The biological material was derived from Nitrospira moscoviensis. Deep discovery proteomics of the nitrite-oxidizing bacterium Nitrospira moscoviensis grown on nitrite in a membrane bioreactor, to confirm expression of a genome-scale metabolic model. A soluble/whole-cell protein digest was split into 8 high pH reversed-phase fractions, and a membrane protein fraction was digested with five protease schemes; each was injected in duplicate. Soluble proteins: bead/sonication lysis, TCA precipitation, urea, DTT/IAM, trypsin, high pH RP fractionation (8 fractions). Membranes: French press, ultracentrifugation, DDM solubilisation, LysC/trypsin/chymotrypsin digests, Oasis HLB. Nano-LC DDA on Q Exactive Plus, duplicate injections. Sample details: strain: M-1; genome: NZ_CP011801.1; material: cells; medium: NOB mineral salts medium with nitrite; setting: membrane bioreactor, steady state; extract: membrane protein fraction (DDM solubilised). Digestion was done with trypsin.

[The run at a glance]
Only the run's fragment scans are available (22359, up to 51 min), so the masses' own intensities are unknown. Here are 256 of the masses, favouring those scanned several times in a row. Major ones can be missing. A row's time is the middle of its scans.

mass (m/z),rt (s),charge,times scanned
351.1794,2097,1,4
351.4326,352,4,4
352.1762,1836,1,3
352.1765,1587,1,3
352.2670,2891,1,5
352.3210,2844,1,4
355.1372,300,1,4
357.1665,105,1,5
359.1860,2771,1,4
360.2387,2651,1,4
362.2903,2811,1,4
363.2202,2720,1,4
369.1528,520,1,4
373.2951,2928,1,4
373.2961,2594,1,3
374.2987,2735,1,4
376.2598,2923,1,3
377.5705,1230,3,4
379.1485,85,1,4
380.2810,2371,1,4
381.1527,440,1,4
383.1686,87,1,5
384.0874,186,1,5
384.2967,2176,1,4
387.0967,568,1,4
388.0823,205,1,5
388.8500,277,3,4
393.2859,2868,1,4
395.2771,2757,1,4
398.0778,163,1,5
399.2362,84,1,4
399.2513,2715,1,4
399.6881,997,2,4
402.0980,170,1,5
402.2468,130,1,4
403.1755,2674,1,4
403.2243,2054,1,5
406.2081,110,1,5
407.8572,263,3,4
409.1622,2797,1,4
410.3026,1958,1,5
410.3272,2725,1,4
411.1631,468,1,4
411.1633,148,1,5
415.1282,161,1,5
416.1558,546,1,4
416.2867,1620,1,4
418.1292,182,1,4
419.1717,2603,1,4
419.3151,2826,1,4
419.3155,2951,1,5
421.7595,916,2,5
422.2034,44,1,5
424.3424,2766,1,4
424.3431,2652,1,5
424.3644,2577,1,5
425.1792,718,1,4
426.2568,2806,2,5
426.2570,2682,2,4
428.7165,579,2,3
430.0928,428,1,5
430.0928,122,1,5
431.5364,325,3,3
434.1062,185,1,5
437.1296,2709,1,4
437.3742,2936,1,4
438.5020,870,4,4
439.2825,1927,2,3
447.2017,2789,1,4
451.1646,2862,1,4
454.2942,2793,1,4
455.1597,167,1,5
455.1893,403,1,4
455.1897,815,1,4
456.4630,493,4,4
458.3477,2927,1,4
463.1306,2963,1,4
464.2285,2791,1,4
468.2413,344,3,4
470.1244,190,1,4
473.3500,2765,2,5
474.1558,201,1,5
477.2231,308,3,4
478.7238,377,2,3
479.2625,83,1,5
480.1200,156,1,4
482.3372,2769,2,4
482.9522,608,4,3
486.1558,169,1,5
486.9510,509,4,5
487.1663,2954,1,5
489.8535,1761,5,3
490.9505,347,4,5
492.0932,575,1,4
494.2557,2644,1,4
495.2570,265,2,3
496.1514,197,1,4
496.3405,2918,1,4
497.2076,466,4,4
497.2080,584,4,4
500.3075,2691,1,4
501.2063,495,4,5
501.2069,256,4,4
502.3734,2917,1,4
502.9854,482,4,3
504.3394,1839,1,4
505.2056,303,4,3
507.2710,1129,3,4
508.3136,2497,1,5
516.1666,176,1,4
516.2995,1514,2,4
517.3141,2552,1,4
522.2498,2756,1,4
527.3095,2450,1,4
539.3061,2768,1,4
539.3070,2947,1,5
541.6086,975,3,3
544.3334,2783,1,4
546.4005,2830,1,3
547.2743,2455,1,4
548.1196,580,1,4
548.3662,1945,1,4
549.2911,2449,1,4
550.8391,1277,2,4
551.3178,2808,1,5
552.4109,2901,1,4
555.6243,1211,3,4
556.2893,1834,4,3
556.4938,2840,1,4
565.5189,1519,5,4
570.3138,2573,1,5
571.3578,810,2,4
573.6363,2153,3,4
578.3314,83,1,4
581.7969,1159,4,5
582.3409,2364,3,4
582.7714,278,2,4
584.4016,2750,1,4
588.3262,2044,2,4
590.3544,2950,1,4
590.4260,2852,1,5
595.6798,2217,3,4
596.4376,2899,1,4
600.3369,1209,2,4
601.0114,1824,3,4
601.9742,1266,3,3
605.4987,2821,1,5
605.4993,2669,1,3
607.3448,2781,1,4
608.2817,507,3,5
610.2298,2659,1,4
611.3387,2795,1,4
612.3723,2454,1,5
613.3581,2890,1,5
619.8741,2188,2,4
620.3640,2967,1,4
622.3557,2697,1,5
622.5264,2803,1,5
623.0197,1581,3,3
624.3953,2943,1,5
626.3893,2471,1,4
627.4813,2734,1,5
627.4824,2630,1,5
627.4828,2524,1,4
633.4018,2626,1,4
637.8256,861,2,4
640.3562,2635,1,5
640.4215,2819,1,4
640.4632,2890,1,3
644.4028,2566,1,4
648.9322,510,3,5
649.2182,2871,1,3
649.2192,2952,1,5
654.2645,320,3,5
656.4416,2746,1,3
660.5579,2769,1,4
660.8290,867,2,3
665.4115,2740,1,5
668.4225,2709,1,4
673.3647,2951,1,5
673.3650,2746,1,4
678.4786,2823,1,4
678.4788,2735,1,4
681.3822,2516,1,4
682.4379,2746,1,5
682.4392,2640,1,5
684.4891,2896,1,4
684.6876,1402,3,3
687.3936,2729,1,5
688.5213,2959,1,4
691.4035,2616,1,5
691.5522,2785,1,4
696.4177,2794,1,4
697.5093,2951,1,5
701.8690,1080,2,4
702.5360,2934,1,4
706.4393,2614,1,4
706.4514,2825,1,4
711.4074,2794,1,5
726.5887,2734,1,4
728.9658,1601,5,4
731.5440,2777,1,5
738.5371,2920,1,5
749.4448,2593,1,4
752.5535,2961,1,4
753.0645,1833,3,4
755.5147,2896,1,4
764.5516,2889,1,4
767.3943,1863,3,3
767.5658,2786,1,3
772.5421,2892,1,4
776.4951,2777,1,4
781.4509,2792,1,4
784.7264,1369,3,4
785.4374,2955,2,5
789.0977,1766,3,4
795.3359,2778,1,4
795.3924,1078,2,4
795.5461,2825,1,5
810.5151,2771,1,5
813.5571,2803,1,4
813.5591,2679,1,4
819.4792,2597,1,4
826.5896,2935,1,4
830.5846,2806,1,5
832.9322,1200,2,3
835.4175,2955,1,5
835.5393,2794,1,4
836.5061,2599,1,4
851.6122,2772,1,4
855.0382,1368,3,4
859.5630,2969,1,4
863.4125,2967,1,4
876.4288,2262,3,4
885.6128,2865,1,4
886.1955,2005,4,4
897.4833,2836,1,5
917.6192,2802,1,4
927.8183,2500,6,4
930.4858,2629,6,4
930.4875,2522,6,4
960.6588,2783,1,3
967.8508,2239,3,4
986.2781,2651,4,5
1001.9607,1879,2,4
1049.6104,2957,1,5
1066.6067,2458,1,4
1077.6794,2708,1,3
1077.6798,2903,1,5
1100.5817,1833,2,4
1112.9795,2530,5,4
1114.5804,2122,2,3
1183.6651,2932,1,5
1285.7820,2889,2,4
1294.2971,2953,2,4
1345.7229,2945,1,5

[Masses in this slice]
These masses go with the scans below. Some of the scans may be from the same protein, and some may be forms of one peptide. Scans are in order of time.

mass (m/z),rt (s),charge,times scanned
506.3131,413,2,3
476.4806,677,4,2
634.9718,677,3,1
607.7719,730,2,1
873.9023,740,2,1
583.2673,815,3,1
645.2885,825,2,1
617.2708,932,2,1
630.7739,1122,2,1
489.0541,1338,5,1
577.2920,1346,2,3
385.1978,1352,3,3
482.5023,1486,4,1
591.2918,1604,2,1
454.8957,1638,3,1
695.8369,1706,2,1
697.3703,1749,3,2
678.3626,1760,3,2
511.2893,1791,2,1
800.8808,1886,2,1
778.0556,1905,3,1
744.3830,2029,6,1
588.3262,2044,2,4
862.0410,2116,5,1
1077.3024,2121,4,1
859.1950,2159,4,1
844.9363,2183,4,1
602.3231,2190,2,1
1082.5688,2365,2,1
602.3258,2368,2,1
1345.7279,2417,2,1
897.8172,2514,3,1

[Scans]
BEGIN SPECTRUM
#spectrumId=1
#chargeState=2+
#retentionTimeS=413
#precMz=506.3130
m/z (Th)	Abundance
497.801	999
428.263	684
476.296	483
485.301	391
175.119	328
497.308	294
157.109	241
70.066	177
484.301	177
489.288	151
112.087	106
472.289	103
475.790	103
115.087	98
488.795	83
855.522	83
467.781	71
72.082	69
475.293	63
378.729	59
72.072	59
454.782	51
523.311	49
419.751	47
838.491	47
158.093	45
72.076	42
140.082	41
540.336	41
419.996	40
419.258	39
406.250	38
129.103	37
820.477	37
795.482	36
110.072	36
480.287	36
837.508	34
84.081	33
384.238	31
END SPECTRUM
Peptide matches:
* RGIGRPTVR (98%)
Source protein: Putative Vitamin B12 transporter BtuB (NITMOv2_1830, A0A0K2GBC1)
Explained peaks:
- P immonium, 70.066
- V immonium, 72.082
- R-17 immonium, 112.087
- y1-18, 157.109
- y1-17, 158.093
- y1, 175.119
- b4, 384.238
- b8^2+, 419.258
- y8-17^2+, 419.751
- y8^2+, 428.263
- y4, 472.289
- parent-18^2+, 497.308
- parent-17^2+, 497.801
- b5-17, 523.311
- b5, 540.336
- b8-17, 820.477
- b8, 837.508
- y8-17, 838.491
- y8, 855.522

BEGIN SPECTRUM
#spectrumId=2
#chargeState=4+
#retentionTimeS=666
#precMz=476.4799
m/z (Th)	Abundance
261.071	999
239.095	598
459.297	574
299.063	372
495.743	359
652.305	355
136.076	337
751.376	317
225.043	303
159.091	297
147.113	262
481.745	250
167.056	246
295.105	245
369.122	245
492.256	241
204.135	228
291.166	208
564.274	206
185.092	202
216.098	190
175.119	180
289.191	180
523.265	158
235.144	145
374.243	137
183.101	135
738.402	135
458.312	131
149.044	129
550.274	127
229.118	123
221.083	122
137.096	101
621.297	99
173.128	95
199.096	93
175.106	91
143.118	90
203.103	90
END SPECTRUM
Peptide matches:
* RGATERDGFHNWNASGK (90%)
Source protein: Putative Vitamin B12 transporter BtuB (NITMOv2_1830, A0A0K2GBC1)
Explained peaks:
- y1, 147.113
- W immonium, 159.091
- y2, 204.135
- y3, 291.166
- b9^2+, 495.743
- b10^2+, 564.274
- b11^2+, 621.297

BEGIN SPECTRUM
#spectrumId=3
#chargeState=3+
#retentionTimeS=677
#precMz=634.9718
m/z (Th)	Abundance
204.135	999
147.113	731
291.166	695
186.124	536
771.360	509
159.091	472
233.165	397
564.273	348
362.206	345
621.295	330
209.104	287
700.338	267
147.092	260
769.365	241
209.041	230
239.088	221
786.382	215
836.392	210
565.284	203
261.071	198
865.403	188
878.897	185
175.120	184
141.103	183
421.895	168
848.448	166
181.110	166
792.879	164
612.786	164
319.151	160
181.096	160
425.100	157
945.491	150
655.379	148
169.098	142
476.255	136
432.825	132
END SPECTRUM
Same neutral mass as scan 2, in a different charge state and at about the same time. Recurring here: that scan's b10^2+, b11^2+, y1, y2 and y3.
Peptide matches:
* RGATERDGFHNWNASGK (99%)
Source protein: Putative Vitamin B12 transporter BtuB (NITMOv2_1830, A0A0K2GBC1)
Explained peaks:
- y1, 147.113
- W immonium, 159.091
- y2-18, 186.124
- y2, 204.135
- y3, 291.166
- y4, 362.206
- y5, 476.255
- b10^2+, 564.273
- b11-17^2+, 612.786
- b11^2+, 621.295
- b7-17, 769.365
- b13^2+, 771.360
- b7, 786.382
- y15-18^2+, 836.392
- y16-17^2+, 865.403
- b16^2+, 878.897

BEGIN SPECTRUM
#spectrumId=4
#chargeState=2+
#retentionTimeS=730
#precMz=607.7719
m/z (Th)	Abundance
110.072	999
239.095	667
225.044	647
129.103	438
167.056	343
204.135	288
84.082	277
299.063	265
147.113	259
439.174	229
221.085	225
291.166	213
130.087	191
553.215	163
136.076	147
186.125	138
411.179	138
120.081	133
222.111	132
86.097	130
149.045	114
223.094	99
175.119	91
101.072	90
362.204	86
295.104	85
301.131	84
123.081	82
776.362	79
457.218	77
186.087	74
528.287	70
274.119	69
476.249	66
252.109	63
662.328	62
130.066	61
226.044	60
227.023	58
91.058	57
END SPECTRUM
Against scan 2, the neutral mass is about 688.36 Da lighter. Recurring here: scan 2's y1, y2 and y3.
Peptide matches:
* D[-18.0106]GFHNWNASGK (85%)
Source protein: Putative Vitamin B12 transporter BtuB (NITMOv2_1830, A0A0K2GBC1)
Explained peaks:
- K-17 immonium, 84.082
- H immonium, 110.072
- F immonium, 120.081
- y1-18, 129.103
- y1-17, 130.087
- y1, 147.113
- y2-18, 186.125
- y2, 204.135
- a3, 274.119
- y3, 291.166
- y4, 362.204
- a4, 411.179
- b4, 439.174
- y8^2+, 457.218
- y5, 476.249
- b5, 553.215
- y6, 662.328
- y7, 776.362

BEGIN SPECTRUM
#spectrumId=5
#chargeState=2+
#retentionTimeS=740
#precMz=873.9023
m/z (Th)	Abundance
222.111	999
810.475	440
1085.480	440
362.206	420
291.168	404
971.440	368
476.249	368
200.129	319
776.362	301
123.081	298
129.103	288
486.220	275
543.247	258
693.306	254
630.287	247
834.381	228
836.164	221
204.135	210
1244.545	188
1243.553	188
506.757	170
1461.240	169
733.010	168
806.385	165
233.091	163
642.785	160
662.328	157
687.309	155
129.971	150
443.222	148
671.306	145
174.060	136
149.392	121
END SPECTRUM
Relative to scan 2, this peptide measures about 156.10 Da lighter. The peaks in common include scan 2's y2 and y3. Shifted by that mass, divided by the ion's charge: that scan's b10^2+ to 486.220 (b9^2+ here), b11^2+ to 543.247 (b10^2+ here).
Peptide matches:
* GATERDGFHNWNASGK (99%)
Source protein: Putative Vitamin B12 transporter BtuB (NITMOv2_1830, A0A0K2GBC1)
Explained peaks:
- y1-18, 129.103
- y2, 204.135
- y3, 291.168
- y4, 362.206
- y5, 476.249
- b9^2+, 486.220
- b10^2+, 543.247
- b6, 630.287
- y6, 662.328
- b7, 687.309
- b12^2+, 693.306
- a8, 806.385
- b8, 834.381
- b9, 971.440
- b10, 1085.480

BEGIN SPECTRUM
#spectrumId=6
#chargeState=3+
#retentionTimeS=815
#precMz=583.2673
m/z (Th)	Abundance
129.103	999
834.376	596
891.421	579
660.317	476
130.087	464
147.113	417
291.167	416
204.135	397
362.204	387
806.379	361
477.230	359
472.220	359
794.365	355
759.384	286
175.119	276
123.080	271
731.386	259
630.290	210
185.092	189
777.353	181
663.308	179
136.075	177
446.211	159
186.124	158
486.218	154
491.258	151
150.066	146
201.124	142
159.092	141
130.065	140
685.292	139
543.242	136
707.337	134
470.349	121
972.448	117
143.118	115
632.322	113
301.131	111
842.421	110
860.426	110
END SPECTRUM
Relative to scan 5, the neutral mass is about 0.99 Da heavier. The peaks in common include that scan's b6, b8, b9^2+, b10^2+, y2, y3 and y4. Moved by the same mass: scan 5's y5 to 477.230, y6 to 663.308.
Peptide matches:
* GATERDGFHNWN[+0.9840]ASGK (99%)
Source protein: Putative Vitamin B12 transporter BtuB (NITMOv2_1830, A0A0K2GBC1)
Explained peaks:
- y1-18, 129.103
- y1-17, 130.087
- y1, 147.113
- W immonium, 159.092
- y2-18, 186.124
- y2, 204.135
- y3, 291.167
- y4, 362.204
- y5, 477.230
- b9^2+, 486.218
- b10^2+, 543.242
- b6, 630.290
- y6, 663.308
- y7, 777.353
- a8, 806.379
- b8, 834.376

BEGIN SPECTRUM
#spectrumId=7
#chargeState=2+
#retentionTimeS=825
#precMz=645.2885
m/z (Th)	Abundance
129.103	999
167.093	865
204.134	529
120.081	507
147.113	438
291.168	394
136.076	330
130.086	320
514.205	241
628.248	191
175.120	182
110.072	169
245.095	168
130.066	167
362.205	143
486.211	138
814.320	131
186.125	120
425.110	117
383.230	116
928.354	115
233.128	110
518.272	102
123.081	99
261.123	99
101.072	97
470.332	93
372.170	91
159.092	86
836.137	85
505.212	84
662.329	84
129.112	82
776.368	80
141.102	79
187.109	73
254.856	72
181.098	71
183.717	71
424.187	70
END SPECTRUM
Peptide matches:
* [+57.0215]-DGFHNWNASGK (40%)
* DGFH[+57.0215]NWNASGK (25%)
* D[+57.0215]GFHNWNASGK (5%)
The doubt is over which residue is modified.
Source protein: Putative Vitamin B12 transporter BtuB (NITMOv2_1830, A0A0K2GBC1), if the peptide is right
Explained peaks (first sequence):
- H immonium, 110.072
- F immonium, 120.081
- y1-18, 129.103
- y1-17, 130.086
- y1, 147.113
- W immonium, 159.092
- y2-18, 186.125
- y2-17, 187.109
- y2, 204.134
- y3, 291.168
- y4, 362.205
- WNA internal, 372.170
- a4, 486.211
- b4, 514.205
- b5, 628.248
- y6, 662.329
- y7, 776.368
- b6, 814.320
- b7, 928.354

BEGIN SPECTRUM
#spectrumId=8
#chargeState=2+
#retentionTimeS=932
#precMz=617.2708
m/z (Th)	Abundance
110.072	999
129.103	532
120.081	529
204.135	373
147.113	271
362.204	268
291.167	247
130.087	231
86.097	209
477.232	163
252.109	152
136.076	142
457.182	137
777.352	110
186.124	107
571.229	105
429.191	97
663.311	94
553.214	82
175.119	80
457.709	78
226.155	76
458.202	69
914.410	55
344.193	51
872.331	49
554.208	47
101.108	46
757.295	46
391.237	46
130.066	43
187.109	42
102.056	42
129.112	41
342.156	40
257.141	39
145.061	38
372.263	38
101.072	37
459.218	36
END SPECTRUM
Compared with scan 6, the neutral mass is about 514.25 Da lighter. The peaks in common include that scan's y1, y2, y3, y4, y5, y6 and y7.
Peptide matches:
* DGFHNWN[+0.9840]ASGK (99%)
Source protein: Putative Vitamin B12 transporter BtuB (NITMOv2_1830, A0A0K2GBC1)
Explained peaks:
- K immonium, 101.108
- H immonium, 110.072
- F immonium, 120.081
- y1-18, 129.103
- y1-17, 130.087
- a2, 145.061
- y1, 147.113
- y2-18, 186.124
- y2-17, 187.109
- y2, 204.135
- HN internal, 252.109
- y3, 291.167
- GFH internal, 342.156
- y4-18, 344.193
- y4, 362.204
- a4, 429.191
- b4, 457.182
- y8^2+, 457.709
- y5-18, 459.218
- y5, 477.232
- b5-18, 553.214
- b5-17, 554.208
- b5, 571.229
- y6, 663.311
- b6, 757.295
- y7, 777.352
- b7, 872.331
- y8, 914.410

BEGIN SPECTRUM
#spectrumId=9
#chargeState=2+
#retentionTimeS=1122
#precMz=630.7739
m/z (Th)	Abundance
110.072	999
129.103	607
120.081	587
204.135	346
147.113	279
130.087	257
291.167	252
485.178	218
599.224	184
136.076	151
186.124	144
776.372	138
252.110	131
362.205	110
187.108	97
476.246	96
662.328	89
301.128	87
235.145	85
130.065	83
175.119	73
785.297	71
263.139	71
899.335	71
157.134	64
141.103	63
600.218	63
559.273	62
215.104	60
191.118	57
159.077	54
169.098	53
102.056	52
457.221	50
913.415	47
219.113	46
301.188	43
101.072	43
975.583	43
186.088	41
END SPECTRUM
Against scan 8, the neutral mass is about 27.01 Da heavier. The peaks in common include that scan's y1, y2, y3 and y4. Moved by the same mass: that scan's b7 to 899.335.
Peptide matches:
* [+27.9949]-DGFHNWNASGK (90%)
Source protein: Putative Vitamin B12 transporter BtuB (NITMOv2_1830, A0A0K2GBC1)
Explained peaks:
- H immonium, 110.072
- F immonium, 120.081
- y1-18, 129.103
- y1-17, 130.087
- y1, 147.113
- AS internal, 159.077
- NA internal, 186.088
- y2-18, 186.124
- y2-17, 187.108
- y2, 204.135
- HN internal, 252.110
- y3, 291.167
- NW internal, 301.128
- y4, 362.205
- y8^2+, 457.221
- y5, 476.246
- b4, 485.178
- y10^2+, 559.273
- b5, 599.224
- y6, 662.328
- y7, 776.372
- b6, 785.297
- b7, 899.335
- y8, 913.415

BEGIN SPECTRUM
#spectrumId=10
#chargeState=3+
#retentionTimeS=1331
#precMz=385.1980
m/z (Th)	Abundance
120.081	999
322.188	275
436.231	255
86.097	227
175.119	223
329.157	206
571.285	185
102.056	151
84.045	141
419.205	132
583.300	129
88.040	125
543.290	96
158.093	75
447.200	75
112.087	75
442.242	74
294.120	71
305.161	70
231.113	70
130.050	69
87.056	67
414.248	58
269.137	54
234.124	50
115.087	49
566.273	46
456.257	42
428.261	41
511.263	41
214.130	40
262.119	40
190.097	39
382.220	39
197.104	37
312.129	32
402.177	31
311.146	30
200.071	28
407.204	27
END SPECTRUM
Peptide matches:
* DGRLEFNFR (99%)
Source protein: Putative Vitamin B12 transporter BtuB (NITMOv2_1830, A0A0K2GBC1)
Explained peaks:
- E-18 immonium, 84.045
- L/I immonium, 86.097
- N immonium, 87.056
- a1, 88.040
- E immonium, 102.056
- R-17 immonium, 112.087
- F immonium, 120.081
- y1-17, 158.093
- y1, 175.119
- GR internal, 214.130
- FN-28 internal, 234.124
- FN internal, 262.119
- y2-17, 305.161
- b3-18, 311.146
- b3-17, 312.129
- y2, 322.188
- b3, 329.157
- a4, 414.248
- y3-17, 419.205
- y3, 436.231
- b4, 442.242
- GRLE internal, 456.257
- y8-17^2+, 511.263
- a5, 543.290
- y4-17, 566.273
- b5, 571.285
- y4, 583.300

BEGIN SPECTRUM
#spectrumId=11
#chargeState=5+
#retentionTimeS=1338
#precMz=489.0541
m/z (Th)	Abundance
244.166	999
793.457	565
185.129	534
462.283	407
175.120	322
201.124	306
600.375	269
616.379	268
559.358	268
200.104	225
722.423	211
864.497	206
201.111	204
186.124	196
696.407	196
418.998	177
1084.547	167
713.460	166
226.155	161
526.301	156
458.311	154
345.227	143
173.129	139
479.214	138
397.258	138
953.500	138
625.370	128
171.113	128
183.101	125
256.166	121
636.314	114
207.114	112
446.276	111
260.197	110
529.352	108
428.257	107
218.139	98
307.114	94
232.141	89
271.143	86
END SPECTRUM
Peptide matches:
* GATERDGFHNWNASGKLGVSLPK (60%)
Source protein: Putative Vitamin B12 transporter BtuB (NITMOv2_1830, A0A0K2GBC1), if the peptide is right
Explained peaks:
- y2-18, 226.155
- y2, 244.166
- y6, 600.375
- y7, 713.460

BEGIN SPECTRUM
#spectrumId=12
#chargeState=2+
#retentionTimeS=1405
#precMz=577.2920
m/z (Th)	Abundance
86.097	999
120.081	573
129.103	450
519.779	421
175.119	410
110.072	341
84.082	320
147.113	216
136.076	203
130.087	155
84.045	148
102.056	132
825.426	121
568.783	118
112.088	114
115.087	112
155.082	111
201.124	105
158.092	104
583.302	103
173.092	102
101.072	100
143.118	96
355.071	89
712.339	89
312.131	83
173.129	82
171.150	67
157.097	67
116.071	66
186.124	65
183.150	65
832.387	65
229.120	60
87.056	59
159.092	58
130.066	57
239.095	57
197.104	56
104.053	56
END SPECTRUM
Peptide matches:
* DGRLEFNFR (99%)
Source protein: Putative Vitamin B12 transporter BtuB (NITMOv2_1830, A0A0K2GBC1)
Explained peaks:
- E-18 immonium, 84.045
- L/I immonium, 86.097
- N immonium, 87.056
- E immonium, 102.056
- R-17 immonium, 112.088
- F immonium, 120.081
- y1-17, 158.092
- y1, 175.119
- b3-17, 312.131
- y8^2+, 519.779
- parent-17^2+, 568.783
- y4, 583.302
- y5, 712.339
- y6, 825.426
- b7, 832.387

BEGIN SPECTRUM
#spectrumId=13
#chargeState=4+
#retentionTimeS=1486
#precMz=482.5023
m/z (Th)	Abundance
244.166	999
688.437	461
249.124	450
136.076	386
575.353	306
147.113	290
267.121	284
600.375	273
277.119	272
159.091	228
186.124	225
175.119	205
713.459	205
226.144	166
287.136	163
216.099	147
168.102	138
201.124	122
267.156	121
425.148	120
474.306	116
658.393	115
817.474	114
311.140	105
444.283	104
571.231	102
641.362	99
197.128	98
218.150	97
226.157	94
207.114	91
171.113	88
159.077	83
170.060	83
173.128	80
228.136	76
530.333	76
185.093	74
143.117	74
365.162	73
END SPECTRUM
Peptide matches:
* DGFHNWNASGKLGVSLPK (90%)
Source protein: Putative Vitamin B12 transporter BtuB (NITMOv2_1830, A0A0K2GBC1)
Explained peaks:
- y1, 147.113
- W immonium, 159.091
- ASG internal, 216.099
- y2-18, 226.157
- y2, 244.166
- y4, 444.283
- b5, 571.231
- y6, 600.375
- y7, 713.459

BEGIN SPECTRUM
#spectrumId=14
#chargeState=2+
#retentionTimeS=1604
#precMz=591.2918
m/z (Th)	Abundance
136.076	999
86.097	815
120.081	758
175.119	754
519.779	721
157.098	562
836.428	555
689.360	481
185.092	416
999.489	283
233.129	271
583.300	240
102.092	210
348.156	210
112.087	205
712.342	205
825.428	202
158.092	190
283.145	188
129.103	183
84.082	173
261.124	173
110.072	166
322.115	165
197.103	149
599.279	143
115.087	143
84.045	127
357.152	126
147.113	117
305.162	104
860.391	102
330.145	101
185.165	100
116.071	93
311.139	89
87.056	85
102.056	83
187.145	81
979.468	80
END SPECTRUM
Compared with scan 10, the neutral mass is about 28.00 Da heavier. Recurring here: scan 10's y1 and y4. Shifted by that mass: that scan's b3 to 357.152, b5 to 599.279.
Peptide matches:
* [+27.9949]-DGRLEFNFR (75%)
Source protein: Putative Vitamin B12 transporter BtuB (NITMOv2_1830, A0A0K2GBC1), if the peptide is right
Explained peaks:
- E-18 immonium, 84.045
- L/I immonium, 86.097
- N immonium, 87.056
- E immonium, 102.056
- R-17 immonium, 112.087
- F immonium, 120.081
- y1-17, 158.092
- y1, 175.119
- y2-17, 305.162
- b3, 357.152
- y8^2+, 519.779
- y4, 583.300
- b5, 599.279
- y5, 712.342
- y6, 825.428
- b7, 860.391

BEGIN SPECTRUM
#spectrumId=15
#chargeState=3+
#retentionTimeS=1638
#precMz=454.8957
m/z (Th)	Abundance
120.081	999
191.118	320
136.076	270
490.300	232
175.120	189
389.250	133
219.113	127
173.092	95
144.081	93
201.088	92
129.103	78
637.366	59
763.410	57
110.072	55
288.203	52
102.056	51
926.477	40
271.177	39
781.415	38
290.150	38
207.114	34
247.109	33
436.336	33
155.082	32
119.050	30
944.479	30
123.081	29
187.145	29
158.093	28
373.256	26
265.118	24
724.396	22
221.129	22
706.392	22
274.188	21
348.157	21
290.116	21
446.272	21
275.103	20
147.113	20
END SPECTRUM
Peptide matches:
* AFAEYGSFTTLR (99%)
Source protein: Putative Vitamin B12 transporter BtuB (NITMOv2_1830, A0A0K2GBC1)
Explained peaks:
- E immonium, 102.056
- F immonium, 120.081
- Y immonium, 136.076
- y1-17, 158.093
- AE-28 internal, 173.092
- y1, 175.120
- a2, 191.118
- AE internal, 201.088
- b2, 219.113
- y2-17, 271.177
- y2, 288.203
- b3, 290.150
- FAE internal, 348.157
- y3, 389.250
- y4, 490.300
- y5, 637.366
- y6-18, 706.392
- y6, 724.396
- y7-18, 763.410
- y7, 781.415
- y8-18, 926.477
- y8, 944.479

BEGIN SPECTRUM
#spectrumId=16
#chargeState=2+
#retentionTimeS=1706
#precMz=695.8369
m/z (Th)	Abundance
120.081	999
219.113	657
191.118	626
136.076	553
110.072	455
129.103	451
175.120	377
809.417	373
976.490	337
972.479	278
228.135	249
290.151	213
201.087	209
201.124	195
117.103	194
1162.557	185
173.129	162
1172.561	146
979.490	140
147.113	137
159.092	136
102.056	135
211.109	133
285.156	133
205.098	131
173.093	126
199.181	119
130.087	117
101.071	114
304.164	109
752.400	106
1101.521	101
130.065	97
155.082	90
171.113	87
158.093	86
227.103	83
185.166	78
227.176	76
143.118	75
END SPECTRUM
Peptide matches:
* AFAEYGS[+27.9949]FTTLR (35%)
* AFAEYGSFT[+27.9949]TLR (25%)
* AFAEYGSFTT[+27.9949]LR (25%)
The doubt is over which residue is modified.
Source protein: Putative Vitamin B12 transporter BtuB (NITMOv2_1830, A0A0K2GBC1)
Explained peaks (first sequence):
- E immonium, 102.056
- F immonium, 120.081
- Y immonium, 136.076
- y1-17, 158.093
- AE-28 internal, 173.093
- y1, 175.120
- a2, 191.118
- AE internal, 201.087
- b2, 219.113
- b3, 290.151
- y6, 752.400
- y7, 809.417
- y8, 972.479
- y9, 1101.521
- y10, 1172.561

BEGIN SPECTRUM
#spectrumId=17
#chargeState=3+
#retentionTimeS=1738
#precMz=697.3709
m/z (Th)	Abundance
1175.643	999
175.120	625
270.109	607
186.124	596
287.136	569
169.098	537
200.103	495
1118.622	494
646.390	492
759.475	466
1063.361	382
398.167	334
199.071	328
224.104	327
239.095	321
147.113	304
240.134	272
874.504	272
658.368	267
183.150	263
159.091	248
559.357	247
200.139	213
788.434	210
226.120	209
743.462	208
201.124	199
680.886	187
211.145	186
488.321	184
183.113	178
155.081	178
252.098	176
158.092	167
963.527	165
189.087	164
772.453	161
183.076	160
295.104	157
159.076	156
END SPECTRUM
Peptide matches:
* ESAQVSGAK[+57.0215]GPFDLSASLLR (90%)
Source protein: Putative Vitamin B12 transporter BtuB (NITMOv2_1830, A0A0K2GBC1)
Explained peaks:
- GP internal, 155.081
- y1-17, 158.092
- SA internal, 159.076
- y1, 175.120
- LS-18 internal, 183.113
- a2, 189.087
- b2-18, 199.071
- AQ internal, 200.103
- LS internal, 201.124
- b3-18, 270.109
- SAQ internal, 287.136
- b4-18, 398.167
- y4, 488.321
- y5, 559.357
- y6, 646.390
- y12^2+, 680.886
- y7, 759.475
- y15^2+, 788.434
- y8, 874.504
- y10, 1118.622
- y11, 1175.643

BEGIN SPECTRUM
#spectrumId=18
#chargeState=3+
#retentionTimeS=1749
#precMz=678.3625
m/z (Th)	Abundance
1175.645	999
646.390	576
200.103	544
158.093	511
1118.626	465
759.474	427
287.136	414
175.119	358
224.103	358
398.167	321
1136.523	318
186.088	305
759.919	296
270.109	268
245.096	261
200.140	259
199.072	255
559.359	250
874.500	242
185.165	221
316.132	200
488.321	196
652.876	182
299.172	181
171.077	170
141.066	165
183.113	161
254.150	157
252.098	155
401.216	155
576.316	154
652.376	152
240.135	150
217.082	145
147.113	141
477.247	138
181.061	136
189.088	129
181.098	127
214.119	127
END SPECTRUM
Relative to scan 17, this peptide measures about 57.03 Da lighter. Shared peaks include scan 17's y1, y4, y5, y6, y7, y8, y10 and y11. Moved by the same mass, divided by the ion's charge: that scan's y12^2+ to 652.376, y15^2+ to 759.919.
Peptide matches:
* ESAQVSGAKGPFDLSASLLR (99%)
Source protein: Putative Vitamin B12 transporter BtuB (NITMOv2_1830, A0A0K2GBC1)
Explained peaks:
- y1-17, 158.093
- y1, 175.119
- a2, 189.088
- b2-18, 199.072
- AQ internal, 200.103
- AK internal, 200.140
- b2, 217.082
- b3-18, 270.109
- SAQ internal, 287.136
- AQV internal, 299.172
- b4-18, 398.167
- y4, 488.321
- y5, 559.359
- y6, 646.390
- y12^2+, 652.376
- y12^2+ isotope, 652.876
- y7, 759.474
- y15^2+, 759.919
- y8, 874.500
- y10, 1118.626
- y11, 1175.645

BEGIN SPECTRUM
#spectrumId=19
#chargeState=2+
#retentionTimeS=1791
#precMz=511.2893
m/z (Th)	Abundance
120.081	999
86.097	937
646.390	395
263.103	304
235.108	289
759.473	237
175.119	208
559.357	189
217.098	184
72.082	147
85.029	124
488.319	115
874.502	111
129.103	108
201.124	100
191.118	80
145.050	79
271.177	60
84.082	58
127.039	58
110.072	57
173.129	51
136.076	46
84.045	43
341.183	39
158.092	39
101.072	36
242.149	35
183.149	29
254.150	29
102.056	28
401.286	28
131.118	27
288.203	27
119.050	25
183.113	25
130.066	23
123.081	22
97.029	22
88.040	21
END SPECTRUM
Compared with scan 18, this peptide measures about 1011.50 Da lighter. Shared peaks include that scan's y1, y4, y5, y6, y7 and y8.
Peptide matches:
* FDLSASLLR (99%)
Source protein: Putative Vitamin B12 transporter BtuB (NITMOv2_1830, A0A0K2GBC1)
Explained peaks:
- L/I immonium, 86.097
- D immonium, 88.040
- F immonium, 120.081
- y1-17, 158.092
- LS-28 internal, 173.129
- y1, 175.119
- LS-18 internal, 183.113
- LS internal, 201.124
- a2, 235.108
- b2, 263.103
- y2-17, 271.177
- y2, 288.203
- y3, 401.286
- y4, 488.319
- y5, 559.357
- y6, 646.390
- y7, 759.473
- y8, 874.502

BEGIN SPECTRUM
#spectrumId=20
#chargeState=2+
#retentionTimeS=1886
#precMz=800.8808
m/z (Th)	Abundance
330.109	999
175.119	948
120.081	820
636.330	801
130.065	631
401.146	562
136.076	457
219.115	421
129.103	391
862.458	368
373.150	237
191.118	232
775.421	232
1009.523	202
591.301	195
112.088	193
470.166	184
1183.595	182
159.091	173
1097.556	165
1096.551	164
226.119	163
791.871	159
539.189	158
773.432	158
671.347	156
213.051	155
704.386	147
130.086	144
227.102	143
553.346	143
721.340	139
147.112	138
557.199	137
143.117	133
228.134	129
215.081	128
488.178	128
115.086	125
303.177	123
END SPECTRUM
Peptide matches:
* [+27.9949]-WDASSFSAINYRR (40%)
Source protein: Putative Vitamin B12 transporter BtuB (NITMOv2_1830, A0A0K2GBC1), if the peptide is right
Explained peaks:
- R-17 immonium, 112.088
- F immonium, 120.081
- Y immonium, 136.076
- W immonium, 159.091
- y1, 175.119
- b1, 215.081
- IN internal, 228.134
- b2, 330.109
- a3, 373.150
- b3, 401.146
- b4-18, 470.166
- b4, 488.178
- b5-18, 557.199
- y4-17, 591.301
- y11^2+, 636.330
- y5-17, 704.386
- y6-17, 775.421
- parent-18^2+, 791.871
- y7-17, 862.458
- y8-17, 1009.523
- y9-17, 1096.551
- y9-17 isotope, 1097.556
- y10-17, 1183.595

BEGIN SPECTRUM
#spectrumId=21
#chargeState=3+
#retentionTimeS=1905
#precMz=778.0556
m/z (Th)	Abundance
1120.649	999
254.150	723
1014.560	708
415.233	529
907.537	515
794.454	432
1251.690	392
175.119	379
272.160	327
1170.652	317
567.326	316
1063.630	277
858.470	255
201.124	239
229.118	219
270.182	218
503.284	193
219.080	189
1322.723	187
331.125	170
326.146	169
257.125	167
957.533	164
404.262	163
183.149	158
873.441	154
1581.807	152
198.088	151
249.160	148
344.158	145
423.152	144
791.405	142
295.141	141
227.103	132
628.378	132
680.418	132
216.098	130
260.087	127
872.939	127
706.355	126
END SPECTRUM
Peptide matches:
* GAQSMLYGSDAMGGVINIYTKR (99%)
Source protein: Putative Vitamin B12 transporter BtuB (NITMOv2_1830, A0A0K2GBC1)
Explained peaks:
- y1, 175.119
- QS-18 internal, 198.088
- QS internal, 216.098
- SM internal, 219.080
- b3, 257.125
- GSD internal, 260.087
- GVI internal, 270.182
- b4-18, 326.146
- GSDA internal, 331.125
- b4, 344.158
- y3, 404.262
- YGSD internal, 423.152
- y4, 567.326
- y15^2+, 791.405
- y6, 794.454
- y16^2+, 872.939
- y16^2+ isotope, 873.441
- y7, 907.537
- y9, 1063.630
- y10, 1120.649
- y11, 1251.690
- y12, 1322.723
- y15, 1581.807

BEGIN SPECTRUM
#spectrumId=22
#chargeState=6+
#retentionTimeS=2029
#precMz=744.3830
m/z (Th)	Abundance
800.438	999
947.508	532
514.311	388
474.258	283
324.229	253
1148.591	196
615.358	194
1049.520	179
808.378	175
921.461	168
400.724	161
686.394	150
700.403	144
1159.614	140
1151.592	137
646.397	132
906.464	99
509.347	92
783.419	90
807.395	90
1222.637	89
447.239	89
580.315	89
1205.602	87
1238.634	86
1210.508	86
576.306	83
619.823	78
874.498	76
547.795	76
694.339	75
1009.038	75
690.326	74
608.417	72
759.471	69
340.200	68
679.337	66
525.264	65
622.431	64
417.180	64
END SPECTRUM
Peptide matches:
* LEWQHNIQVGKPLLLTAGYQFREEQGDASGFFGGATPNKR as its M+1 isotope (75%)
* LEWQHNIQVGKPLLLTAGYQ[+0.9840]FREEQGDASGFFGGATPNKR (5%)
* LEWQHNIQVGKPLLLTAGYQFREEQ[+0.9840]GDASGFFGGATPNKR (5%)
Deamidation and a 13C precursor both add about 1 Da.
Source protein: Putative Vitamin B12 transporter BtuB (NITMOv2_1830, A0A0K2GBC1)
Explained peaks (first sequence):
- PLL internal, 324.229
- PNK internal, 340.200
- y8^2+, 400.724
- y9^2+, 474.258
- y4, 514.311
- b8^2+, 525.264
- y10^2+, 547.795
- y11^2+, 576.306
- y5, 615.358
- y12^2+, 619.823
- y6, 686.394
- b5, 694.339
- y8-17, 783.419
- y8, 800.438
- b6, 808.378
- b7, 921.461
- y9, 947.508
- b8, 1049.520
- b9, 1148.591
- y11, 1151.592
- b10, 1205.602
- y12, 1238.634

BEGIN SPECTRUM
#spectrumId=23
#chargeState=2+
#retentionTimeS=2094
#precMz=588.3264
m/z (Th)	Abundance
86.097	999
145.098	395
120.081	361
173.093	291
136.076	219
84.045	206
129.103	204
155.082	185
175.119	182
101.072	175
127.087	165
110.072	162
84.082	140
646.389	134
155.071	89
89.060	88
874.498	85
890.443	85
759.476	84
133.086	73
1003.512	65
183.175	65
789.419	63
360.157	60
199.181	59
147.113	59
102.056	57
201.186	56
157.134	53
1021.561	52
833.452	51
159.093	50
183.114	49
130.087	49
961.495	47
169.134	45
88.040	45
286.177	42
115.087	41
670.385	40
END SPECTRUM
Compared with scan 19, this peptide measures about 154.07 Da heavier. Shared peaks include scan 19's y1, y6, y7 and y8.
Peptide matches:
* GPFDLSASLLR (99%)
Source protein: Putative Vitamin B12 transporter BtuB (NITMOv2_1830, A0A0K2GBC1)
Explained peaks:
- L/I immonium, 86.097
- D immonium, 88.040
- F immonium, 120.081
- a2, 127.087
- b2, 155.082
- y1, 175.119
- PFD internal, 360.157
- y6, 646.389
- y7, 759.476
- y8, 874.498
- y9, 1021.561

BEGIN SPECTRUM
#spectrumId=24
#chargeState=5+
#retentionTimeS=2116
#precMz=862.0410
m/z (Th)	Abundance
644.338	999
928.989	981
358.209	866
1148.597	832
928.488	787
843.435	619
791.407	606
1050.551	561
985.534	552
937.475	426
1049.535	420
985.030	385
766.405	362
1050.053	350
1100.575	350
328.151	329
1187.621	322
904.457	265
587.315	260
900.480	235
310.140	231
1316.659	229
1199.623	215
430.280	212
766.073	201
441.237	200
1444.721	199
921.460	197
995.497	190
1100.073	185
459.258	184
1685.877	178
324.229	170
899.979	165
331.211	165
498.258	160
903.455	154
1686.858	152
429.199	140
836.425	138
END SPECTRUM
Peptide matches:
* LEWQHNIQVGKPLLLTAGYQFREEQGDASGFFGGATPNK as its M+2 isotope (60%)
Source protein: Putative Vitamin B12 transporter BtuB (NITMOv2_1830, A0A0K2GBC1), if the peptide is right
Explained peaks:
- PLL internal, 324.229
- y3, 358.209
- y4, 459.258
- y10^2+, 498.258
- y6, 587.315
- y7, 644.338
- y8, 791.407
- b7-18, 903.455
- b7-18 isotope, 904.457
- b7, 921.460
- y10, 995.497
- b9, 1148.597

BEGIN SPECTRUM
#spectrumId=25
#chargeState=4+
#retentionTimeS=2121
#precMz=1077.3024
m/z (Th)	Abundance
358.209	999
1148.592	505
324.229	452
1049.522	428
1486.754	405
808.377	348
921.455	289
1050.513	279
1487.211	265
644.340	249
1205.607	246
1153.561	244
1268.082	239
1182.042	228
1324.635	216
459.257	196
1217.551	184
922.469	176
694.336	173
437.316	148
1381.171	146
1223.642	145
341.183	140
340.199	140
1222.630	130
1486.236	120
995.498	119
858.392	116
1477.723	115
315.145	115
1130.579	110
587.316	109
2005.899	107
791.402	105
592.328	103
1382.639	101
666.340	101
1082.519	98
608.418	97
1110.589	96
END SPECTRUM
Peptide matches:
* LEWQHNIQVGKPLLLTAGYQFREEQGDASGFFGGATPNK as its M+2 isotope (99%)
Source protein: Putative Vitamin B12 transporter BtuB (NITMOv2_1830, A0A0K2GBC1)
Explained peaks:
- WQ internal, 315.145
- PLL internal, 324.229
- y3-18, 340.199
- y3-17, 341.183
- y3, 358.209
- PLLL internal, 437.316
- y4, 459.257
- y6, 587.316
- y7, 644.340
- a5, 666.340
- b5, 694.336
- y8, 791.402
- b6, 808.377
- b7, 921.455
- y10, 995.498
- b8, 1049.522
- y11, 1082.519
- b9-18, 1130.579
- b9, 1148.592
- y12, 1153.561
- y22^2+, 1182.042
- b10, 1205.607
- y23^2+, 1217.551
- y24^2+, 1268.082
- y25^2+, 1324.635
- y26^2+, 1381.171
- y28-17^2+, 1477.723
- y28^2+, 1486.236

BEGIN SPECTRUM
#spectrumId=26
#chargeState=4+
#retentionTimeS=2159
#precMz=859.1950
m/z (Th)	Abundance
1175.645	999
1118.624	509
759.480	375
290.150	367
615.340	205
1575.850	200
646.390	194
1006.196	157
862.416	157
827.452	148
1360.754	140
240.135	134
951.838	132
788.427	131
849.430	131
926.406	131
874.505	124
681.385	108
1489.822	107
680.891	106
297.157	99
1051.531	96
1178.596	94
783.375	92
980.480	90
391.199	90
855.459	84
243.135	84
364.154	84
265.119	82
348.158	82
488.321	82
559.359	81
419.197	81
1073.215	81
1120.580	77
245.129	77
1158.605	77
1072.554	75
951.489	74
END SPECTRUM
Peptide matches:
* AFAEYGSFTTLRESAQVSGAK[+57.0215]GPFDLSASLLR (40%)
Source protein: Putative Vitamin B12 transporter BtuB (NITMOv2_1830, A0A0K2GBC1), if the peptide is right
Explained peaks:
- PF internal, 245.129
- b3, 290.150
- FAE internal, 348.158
- AEY internal, 364.154
- a4, 391.199
- b4, 419.197
- y4, 488.321
- y5, 559.359
- y6, 646.390
- y12^2+, 680.891
- y7, 759.480
- y15^2+, 788.427
- y8, 874.505
- y27^3+, 951.489
- y30^3+, 1072.554
- y10, 1118.624
- y11-17, 1158.605
- y11, 1175.645
- y12, 1360.754
- y15, 1575.850

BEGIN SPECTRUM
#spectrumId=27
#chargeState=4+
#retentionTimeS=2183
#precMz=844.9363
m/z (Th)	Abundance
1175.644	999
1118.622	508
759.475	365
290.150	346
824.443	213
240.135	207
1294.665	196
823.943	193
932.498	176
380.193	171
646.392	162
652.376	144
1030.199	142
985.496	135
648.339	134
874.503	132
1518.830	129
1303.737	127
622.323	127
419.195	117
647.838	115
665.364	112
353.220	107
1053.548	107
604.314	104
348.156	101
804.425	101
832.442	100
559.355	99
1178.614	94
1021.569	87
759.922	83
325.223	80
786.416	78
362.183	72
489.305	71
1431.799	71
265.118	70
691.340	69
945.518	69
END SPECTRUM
Relative to scan 17, the neutral mass is about 1286.63 Da heavier. The peaks in common include scan 17's y5, y6, y7, y8, y10 and y11.
Peptide matches:
* AFAEYGSFTTLRESAQVSGAKGPFDLSASLLR (90%)
Source protein: Putative Vitamin B12 transporter BtuB (NITMOv2_1830, A0A0K2GBC1)
Explained peaks:
- b3, 290.150
- FAE internal, 348.156
- b4, 419.195
- y5, 559.355
- y6, 646.392
- y12^2+, 652.376
- y7, 759.475
- y15^2+, 759.922
- y8, 874.503
- y27^3+, 932.498
- y9, 1021.569
- y30^3+, 1053.548
- y10, 1118.622
- y11, 1175.644
- y12, 1303.737
- y14, 1431.799
- y15, 1518.830

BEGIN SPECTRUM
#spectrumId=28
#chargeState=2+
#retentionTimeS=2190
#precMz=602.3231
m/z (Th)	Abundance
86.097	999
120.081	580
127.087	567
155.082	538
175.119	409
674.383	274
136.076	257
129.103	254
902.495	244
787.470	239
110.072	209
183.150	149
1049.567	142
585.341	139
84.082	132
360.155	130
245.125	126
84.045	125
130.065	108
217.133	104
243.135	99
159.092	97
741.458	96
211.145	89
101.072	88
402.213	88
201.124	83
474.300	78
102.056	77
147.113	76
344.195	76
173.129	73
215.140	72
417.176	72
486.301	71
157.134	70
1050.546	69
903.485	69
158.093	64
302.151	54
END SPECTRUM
Peptide matches:
* GPFDLS[+27.9949]ASLLR (45%)
* GPFDLSAS[+27.9949]LLR (45%)
The doubt is over which residue is modified.
Source protein: Putative Vitamin B12 transporter BtuB (NITMOv2_1830, A0A0K2GBC1)
Explained peaks (first sequence):
- L/I immonium, 86.097
- F immonium, 120.081
- a2, 127.087
- b2, 155.082
- y1-17, 158.093
- SL-28 internal, 173.129
- y1, 175.119
- SL internal, 201.124
- b3, 302.151
- PFD internal, 360.155
- b4, 417.176
- y6, 674.383
- y7, 787.470
- y8, 902.495
- y9, 1049.567

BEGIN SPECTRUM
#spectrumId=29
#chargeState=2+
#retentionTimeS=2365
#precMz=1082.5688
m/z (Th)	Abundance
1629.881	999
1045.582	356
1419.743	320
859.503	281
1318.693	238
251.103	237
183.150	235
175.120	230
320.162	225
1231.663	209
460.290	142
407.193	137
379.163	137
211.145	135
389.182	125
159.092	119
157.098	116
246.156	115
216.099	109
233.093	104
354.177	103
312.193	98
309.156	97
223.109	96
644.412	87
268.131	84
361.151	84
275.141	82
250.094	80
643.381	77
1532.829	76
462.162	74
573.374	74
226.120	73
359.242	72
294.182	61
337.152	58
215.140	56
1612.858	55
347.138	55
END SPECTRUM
Peptide matches:
* GVYSQPITSWWSQALTLAR (99%)
Source protein: Putative Vitamin B12 transporter BtuB (NITMOv2_1830, A0A0K2GBC1)
Explained peaks:
- b2, 157.098
- W immonium, 159.092
- y1, 175.120
- PI-28 internal, 183.150
- PI internal, 211.145
- IT internal, 215.140
- SQ internal, 216.099
- YS-28 internal, 223.109
- QP internal, 226.120
- YS-18 internal, 233.093
- y2, 246.156
- YS internal, 251.103
- PIT-18 internal, 294.182
- PIT internal, 312.193
- b3, 320.162
- y3, 359.242
- YSQ-18 internal, 361.151
- YSQ internal, 379.163
- b4-18, 389.182
- b4, 407.193
- y4, 460.290
- y5, 573.374
- y6, 644.412
- y8, 859.503
- y9, 1045.582
- y10, 1231.663
- y11, 1318.693
- y12, 1419.743
- y13, 1532.829
- y14-17, 1612.858
- y14, 1629.881

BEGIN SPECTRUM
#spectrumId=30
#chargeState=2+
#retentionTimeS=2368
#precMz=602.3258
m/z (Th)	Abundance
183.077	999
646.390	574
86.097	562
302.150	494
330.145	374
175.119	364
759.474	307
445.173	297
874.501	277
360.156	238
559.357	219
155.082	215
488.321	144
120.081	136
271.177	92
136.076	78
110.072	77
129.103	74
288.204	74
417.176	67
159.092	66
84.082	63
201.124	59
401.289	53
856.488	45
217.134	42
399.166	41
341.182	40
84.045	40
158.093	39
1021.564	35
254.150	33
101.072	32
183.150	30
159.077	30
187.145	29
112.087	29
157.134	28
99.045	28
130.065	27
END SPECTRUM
Compared with scan 23, this peptide measures about 28.00 Da heavier. The peaks in common include scan 23's y1, y6, y7, y8 and y9. Moved by the same mass: that scan's b2 to 183.077.
Peptide matches:
* [+27.9949]-GPFDLSASLLR (90%)
Source protein: Putative Vitamin B12 transporter BtuB (NITMOv2_1830, A0A0K2GBC1)
Explained peaks:
- L/I immonium, 86.097
- R-17 immonium, 112.087
- F immonium, 120.081
- a2, 155.082
- y1-17, 158.093
- SA internal, 159.077
- y1, 175.119
- b2, 183.077
- LS internal, 201.124
- y2-17, 271.177
- y2, 288.204
- a3, 302.150
- b3, 330.145
- PFD internal, 360.156
- y3, 401.289
- a4, 417.176
- b4, 445.173
- y4, 488.321
- y5, 559.357
- y6, 646.390
- y7, 759.474
- y8-18, 856.488
- y8, 874.501
- y9, 1021.564

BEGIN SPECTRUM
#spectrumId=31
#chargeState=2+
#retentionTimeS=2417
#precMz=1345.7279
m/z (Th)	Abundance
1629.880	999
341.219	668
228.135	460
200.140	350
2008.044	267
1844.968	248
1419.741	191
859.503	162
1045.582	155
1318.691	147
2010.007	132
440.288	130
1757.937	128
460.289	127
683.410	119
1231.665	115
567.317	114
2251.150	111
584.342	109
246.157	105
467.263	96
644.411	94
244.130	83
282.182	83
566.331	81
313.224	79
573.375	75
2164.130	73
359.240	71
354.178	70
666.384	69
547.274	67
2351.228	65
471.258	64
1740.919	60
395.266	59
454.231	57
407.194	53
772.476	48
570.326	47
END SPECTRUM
Compared with scan 29, this peptide measures about 526.32 Da heavier. Recurring here: scan 29's y5, y6, y8, y9, y10, y11, y12 and y14. Moved by the same mass: scan 29's b2 to 683.410 (b7 here).
Peptide matches:
* NLIVSGVYSQPITSWWSQALTLAR (99%)
Source protein: Putative Vitamin B12 transporter BtuB (NITMOv2_1830, A0A0K2GBC1)
Explained peaks:
- a2, 200.140
- b2, 228.135
- VSG internal, 244.130
- y2, 246.157
- a3, 313.224
- b3, 341.219
- y3, 359.240
- SGVY internal, 407.194
- b4, 440.288
- y4, 460.289
- b6-18, 566.331
- b6-17, 567.317
- y5, 573.375
- b6, 584.342
- y6, 644.411
- b7-17, 666.384
- b7, 683.410
- y7, 772.476
- y8, 859.503
- y9, 1045.582
- y10, 1231.665
- y11, 1318.691
- y12, 1419.741
- y14, 1629.880
- y15-17, 1740.919
- y15, 1757.937
- y16, 1844.968
- y17, 2008.044
- y19, 2164.130
- y20, 2251.150

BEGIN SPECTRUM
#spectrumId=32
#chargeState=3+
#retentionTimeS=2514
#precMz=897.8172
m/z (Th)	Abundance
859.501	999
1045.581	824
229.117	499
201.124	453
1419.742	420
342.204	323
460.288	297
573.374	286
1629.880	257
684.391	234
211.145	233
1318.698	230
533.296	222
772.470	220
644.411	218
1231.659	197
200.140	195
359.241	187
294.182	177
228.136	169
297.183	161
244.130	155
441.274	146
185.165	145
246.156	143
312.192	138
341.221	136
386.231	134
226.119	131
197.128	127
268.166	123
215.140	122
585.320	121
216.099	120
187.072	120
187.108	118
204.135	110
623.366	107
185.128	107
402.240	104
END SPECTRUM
Relative to scan 31, the neutral mass is about 0.99 Da heavier. Recurring here: scan 31's y6, y7, y8, y9, y10, y11, y12 and y14. Moved by the same mass: scan 31's b2 to 229.117, b3 to 342.204, b4 to 441.274, b6 to 585.320, b7 to 684.391.
Peptide matches:
* N[+0.9840]LIVSGVYSQPITSWWSQALTLAR (90%)
Source protein: Putative Vitamin B12 transporter BtuB (NITMOv2_1830, A0A0K2GBC1)
Explained peaks:
- AL internal, 185.128
- VS internal, 187.108
- IT-18 internal, 197.128
- a2, 201.124
- PI internal, 211.145
- IT internal, 215.140
- SQ internal, 216.099
- QP internal, 226.119
- b2, 229.117
- VSG internal, 244.130
- y2, 246.156
- PIT-18 internal, 294.182
- PIT internal, 312.192
- b3, 342.204
- y3, 359.241
- b4, 441.274
- y4, 460.288
- y5, 573.374
- b6, 585.320
- y6, 644.411
- b7, 684.391
- y7, 772.470
- y8, 859.501
- y9, 1045.581
- y10, 1231.659
- y11, 1318.698
- y12, 1419.742
- y14, 1629.880

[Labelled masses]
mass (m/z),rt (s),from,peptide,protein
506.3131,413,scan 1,RGIGRPTVR,Putative Vitamin B12 transporter BtuB (A0A0K2GBC1)
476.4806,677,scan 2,RGATERDGFHNWNASGK,Putative Vitamin B12 transporter BtuB (A0A0K2GBC1)
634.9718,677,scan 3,RGATERDGFHNWNASGK,Putative Vitamin B12 transporter BtuB (A0A0K2GBC1)
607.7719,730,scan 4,D[-18.0106]GFHNWNASGK,Putative Vitamin B12 transporter BtuB (A0A0K2GBC1)
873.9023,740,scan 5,GATERDGFHNWNASGK,Putative Vitamin B12 transporter BtuB (A0A0K2GBC1)
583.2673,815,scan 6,GATERDGFHNWN[+0.9840]ASGK,Putative Vitamin B12 transporter BtuB (A0A0K2GBC1)
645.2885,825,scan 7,[+57.0215]-DGFHNWNASGK (only a guess),"Putative Vitamin B12 transporter BtuB (A0A0K2GBC1), if the peptide is right"
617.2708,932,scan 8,DGFHNWN[+0.9840]ASGK,Putative Vitamin B12 transporter BtuB (A0A0K2GBC1)
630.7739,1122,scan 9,[+27.9949]-DGFHNWNASGK,Putative Vitamin B12 transporter BtuB (A0A0K2GBC1)
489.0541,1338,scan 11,GATERDGFHNWNASGKLGVSLPK (uncertain),"Putative Vitamin B12 transporter BtuB (A0A0K2GBC1), if the peptide is right"
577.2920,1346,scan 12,DGRLEFNFR,Putative Vitamin B12 transporter BtuB (A0A0K2GBC1)
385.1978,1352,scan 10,DGRLEFNFR,Putative Vitamin B12 transporter BtuB (A0A0K2GBC1)
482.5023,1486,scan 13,DGFHNWNASGKLGVSLPK,Putative Vitamin B12 transporter BtuB (A0A0K2GBC1)
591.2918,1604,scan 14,[+27.9949]-DGRLEFNFR (uncertain),"Putative Vitamin B12 transporter BtuB (A0A0K2GBC1), if the peptide is right"
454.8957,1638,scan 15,AFAEYGSFTTLR,Putative Vitamin B12 transporter BtuB (A0A0K2GBC1)
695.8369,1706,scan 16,AFAEYGS[+27.9949]FTTLR (site uncertain),Putative Vitamin B12 transporter BtuB (A0A0K2GBC1)
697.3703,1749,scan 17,ESAQVSGAK[+57.0215]GPFDLSASLLR,Putative Vitamin B12 transporter BtuB (A0A0K2GBC1)
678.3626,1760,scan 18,ESAQVSGAKGPFDLSASLLR,Putative Vitamin B12 transporter BtuB (A0A0K2GBC1)
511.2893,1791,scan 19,FDLSASLLR,Putative Vitamin B12 transporter BtuB (A0A0K2GBC1)
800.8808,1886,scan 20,[+27.9949]-WDASSFSAINYRR (only a guess),"Putative Vitamin B12 transporter BtuB (A0A0K2GBC1), if the peptide is right"
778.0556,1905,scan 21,GAQSMLYGSDAMGGVINIYTKR,Putative Vitamin B12 transporter BtuB (A0A0K2GBC1)
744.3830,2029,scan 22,LEWQHNIQVGKPLLLTAGYQFREEQGDASGFFGGATPNKR as its M+1 isotope (uncertain),Putative Vitamin B12 transporter BtuB (A0A0K2GBC1)
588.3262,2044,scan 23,GPFDLSASLLR,Putative Vitamin B12 transporter BtuB (A0A0K2GBC1)
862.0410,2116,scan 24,LEWQHNIQVGKPLLLTAGYQFREEQGDASGFFGGATPNK as its M+2 isotope (uncertain),"Putative Vitamin B12 transporter BtuB (A0A0K2GBC1), if the peptide is right"
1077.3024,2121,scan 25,LEWQHNIQVGKPLLLTAGYQFREEQGDASGFFGGATPNK as its M+2 isotope,Putative Vitamin B12 transporter BtuB (A0A0K2GBC1)
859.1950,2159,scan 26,AFAEYGSFTTLRESAQVSGAK[+57.0215]GPFDLSASLLR (only a guess),"Putative Vitamin B12 transporter BtuB (A0A0K2GBC1), if the peptide is right"
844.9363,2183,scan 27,AFAEYGSFTTLRESAQVSGAKGPFDLSASLLR,Putative Vitamin B12 transporter BtuB (A0A0K2GBC1)
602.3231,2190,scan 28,GPFDLS[+27.9949]ASLLR (site uncertain),Putative Vitamin B12 transporter BtuB (A0A0K2GBC1)
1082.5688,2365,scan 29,GVYSQPITSWWSQALTLAR,Putative Vitamin B12 transporter BtuB (A0A0K2GBC1)
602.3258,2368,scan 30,[+27.9949]-GPFDLSASLLR,Putative Vitamin B12 transporter BtuB (A0A0K2GBC1)
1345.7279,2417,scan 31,NLIVSGVYSQPITSWWSQALTLAR,Putative Vitamin B12 transporter BtuB (A0A0K2GBC1)
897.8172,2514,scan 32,N[+0.9840]LIVSGVYSQPITSWWSQALTLAR,Putative Vitamin B12 transporter BtuB (A0A0K2GBC1)

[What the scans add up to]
- Scans 1, 2, 3, 4, 5, 6, 8, 9, 10, 12, 13, 15, 16, 17, 18, 19, 21, 22, 23, 25, 27, 28, 29, 30, 31 and 32: 16 peptides of Putative Vitamin B12 transporter BtuB (NITMOv2_1830, A0A0K2GBC1). These scans cover residues 147-208, 221-253, 282-305 and 356-395 of its 674 residues. Scans 7, 11, 14, 20, 24 and 26 may belong here too.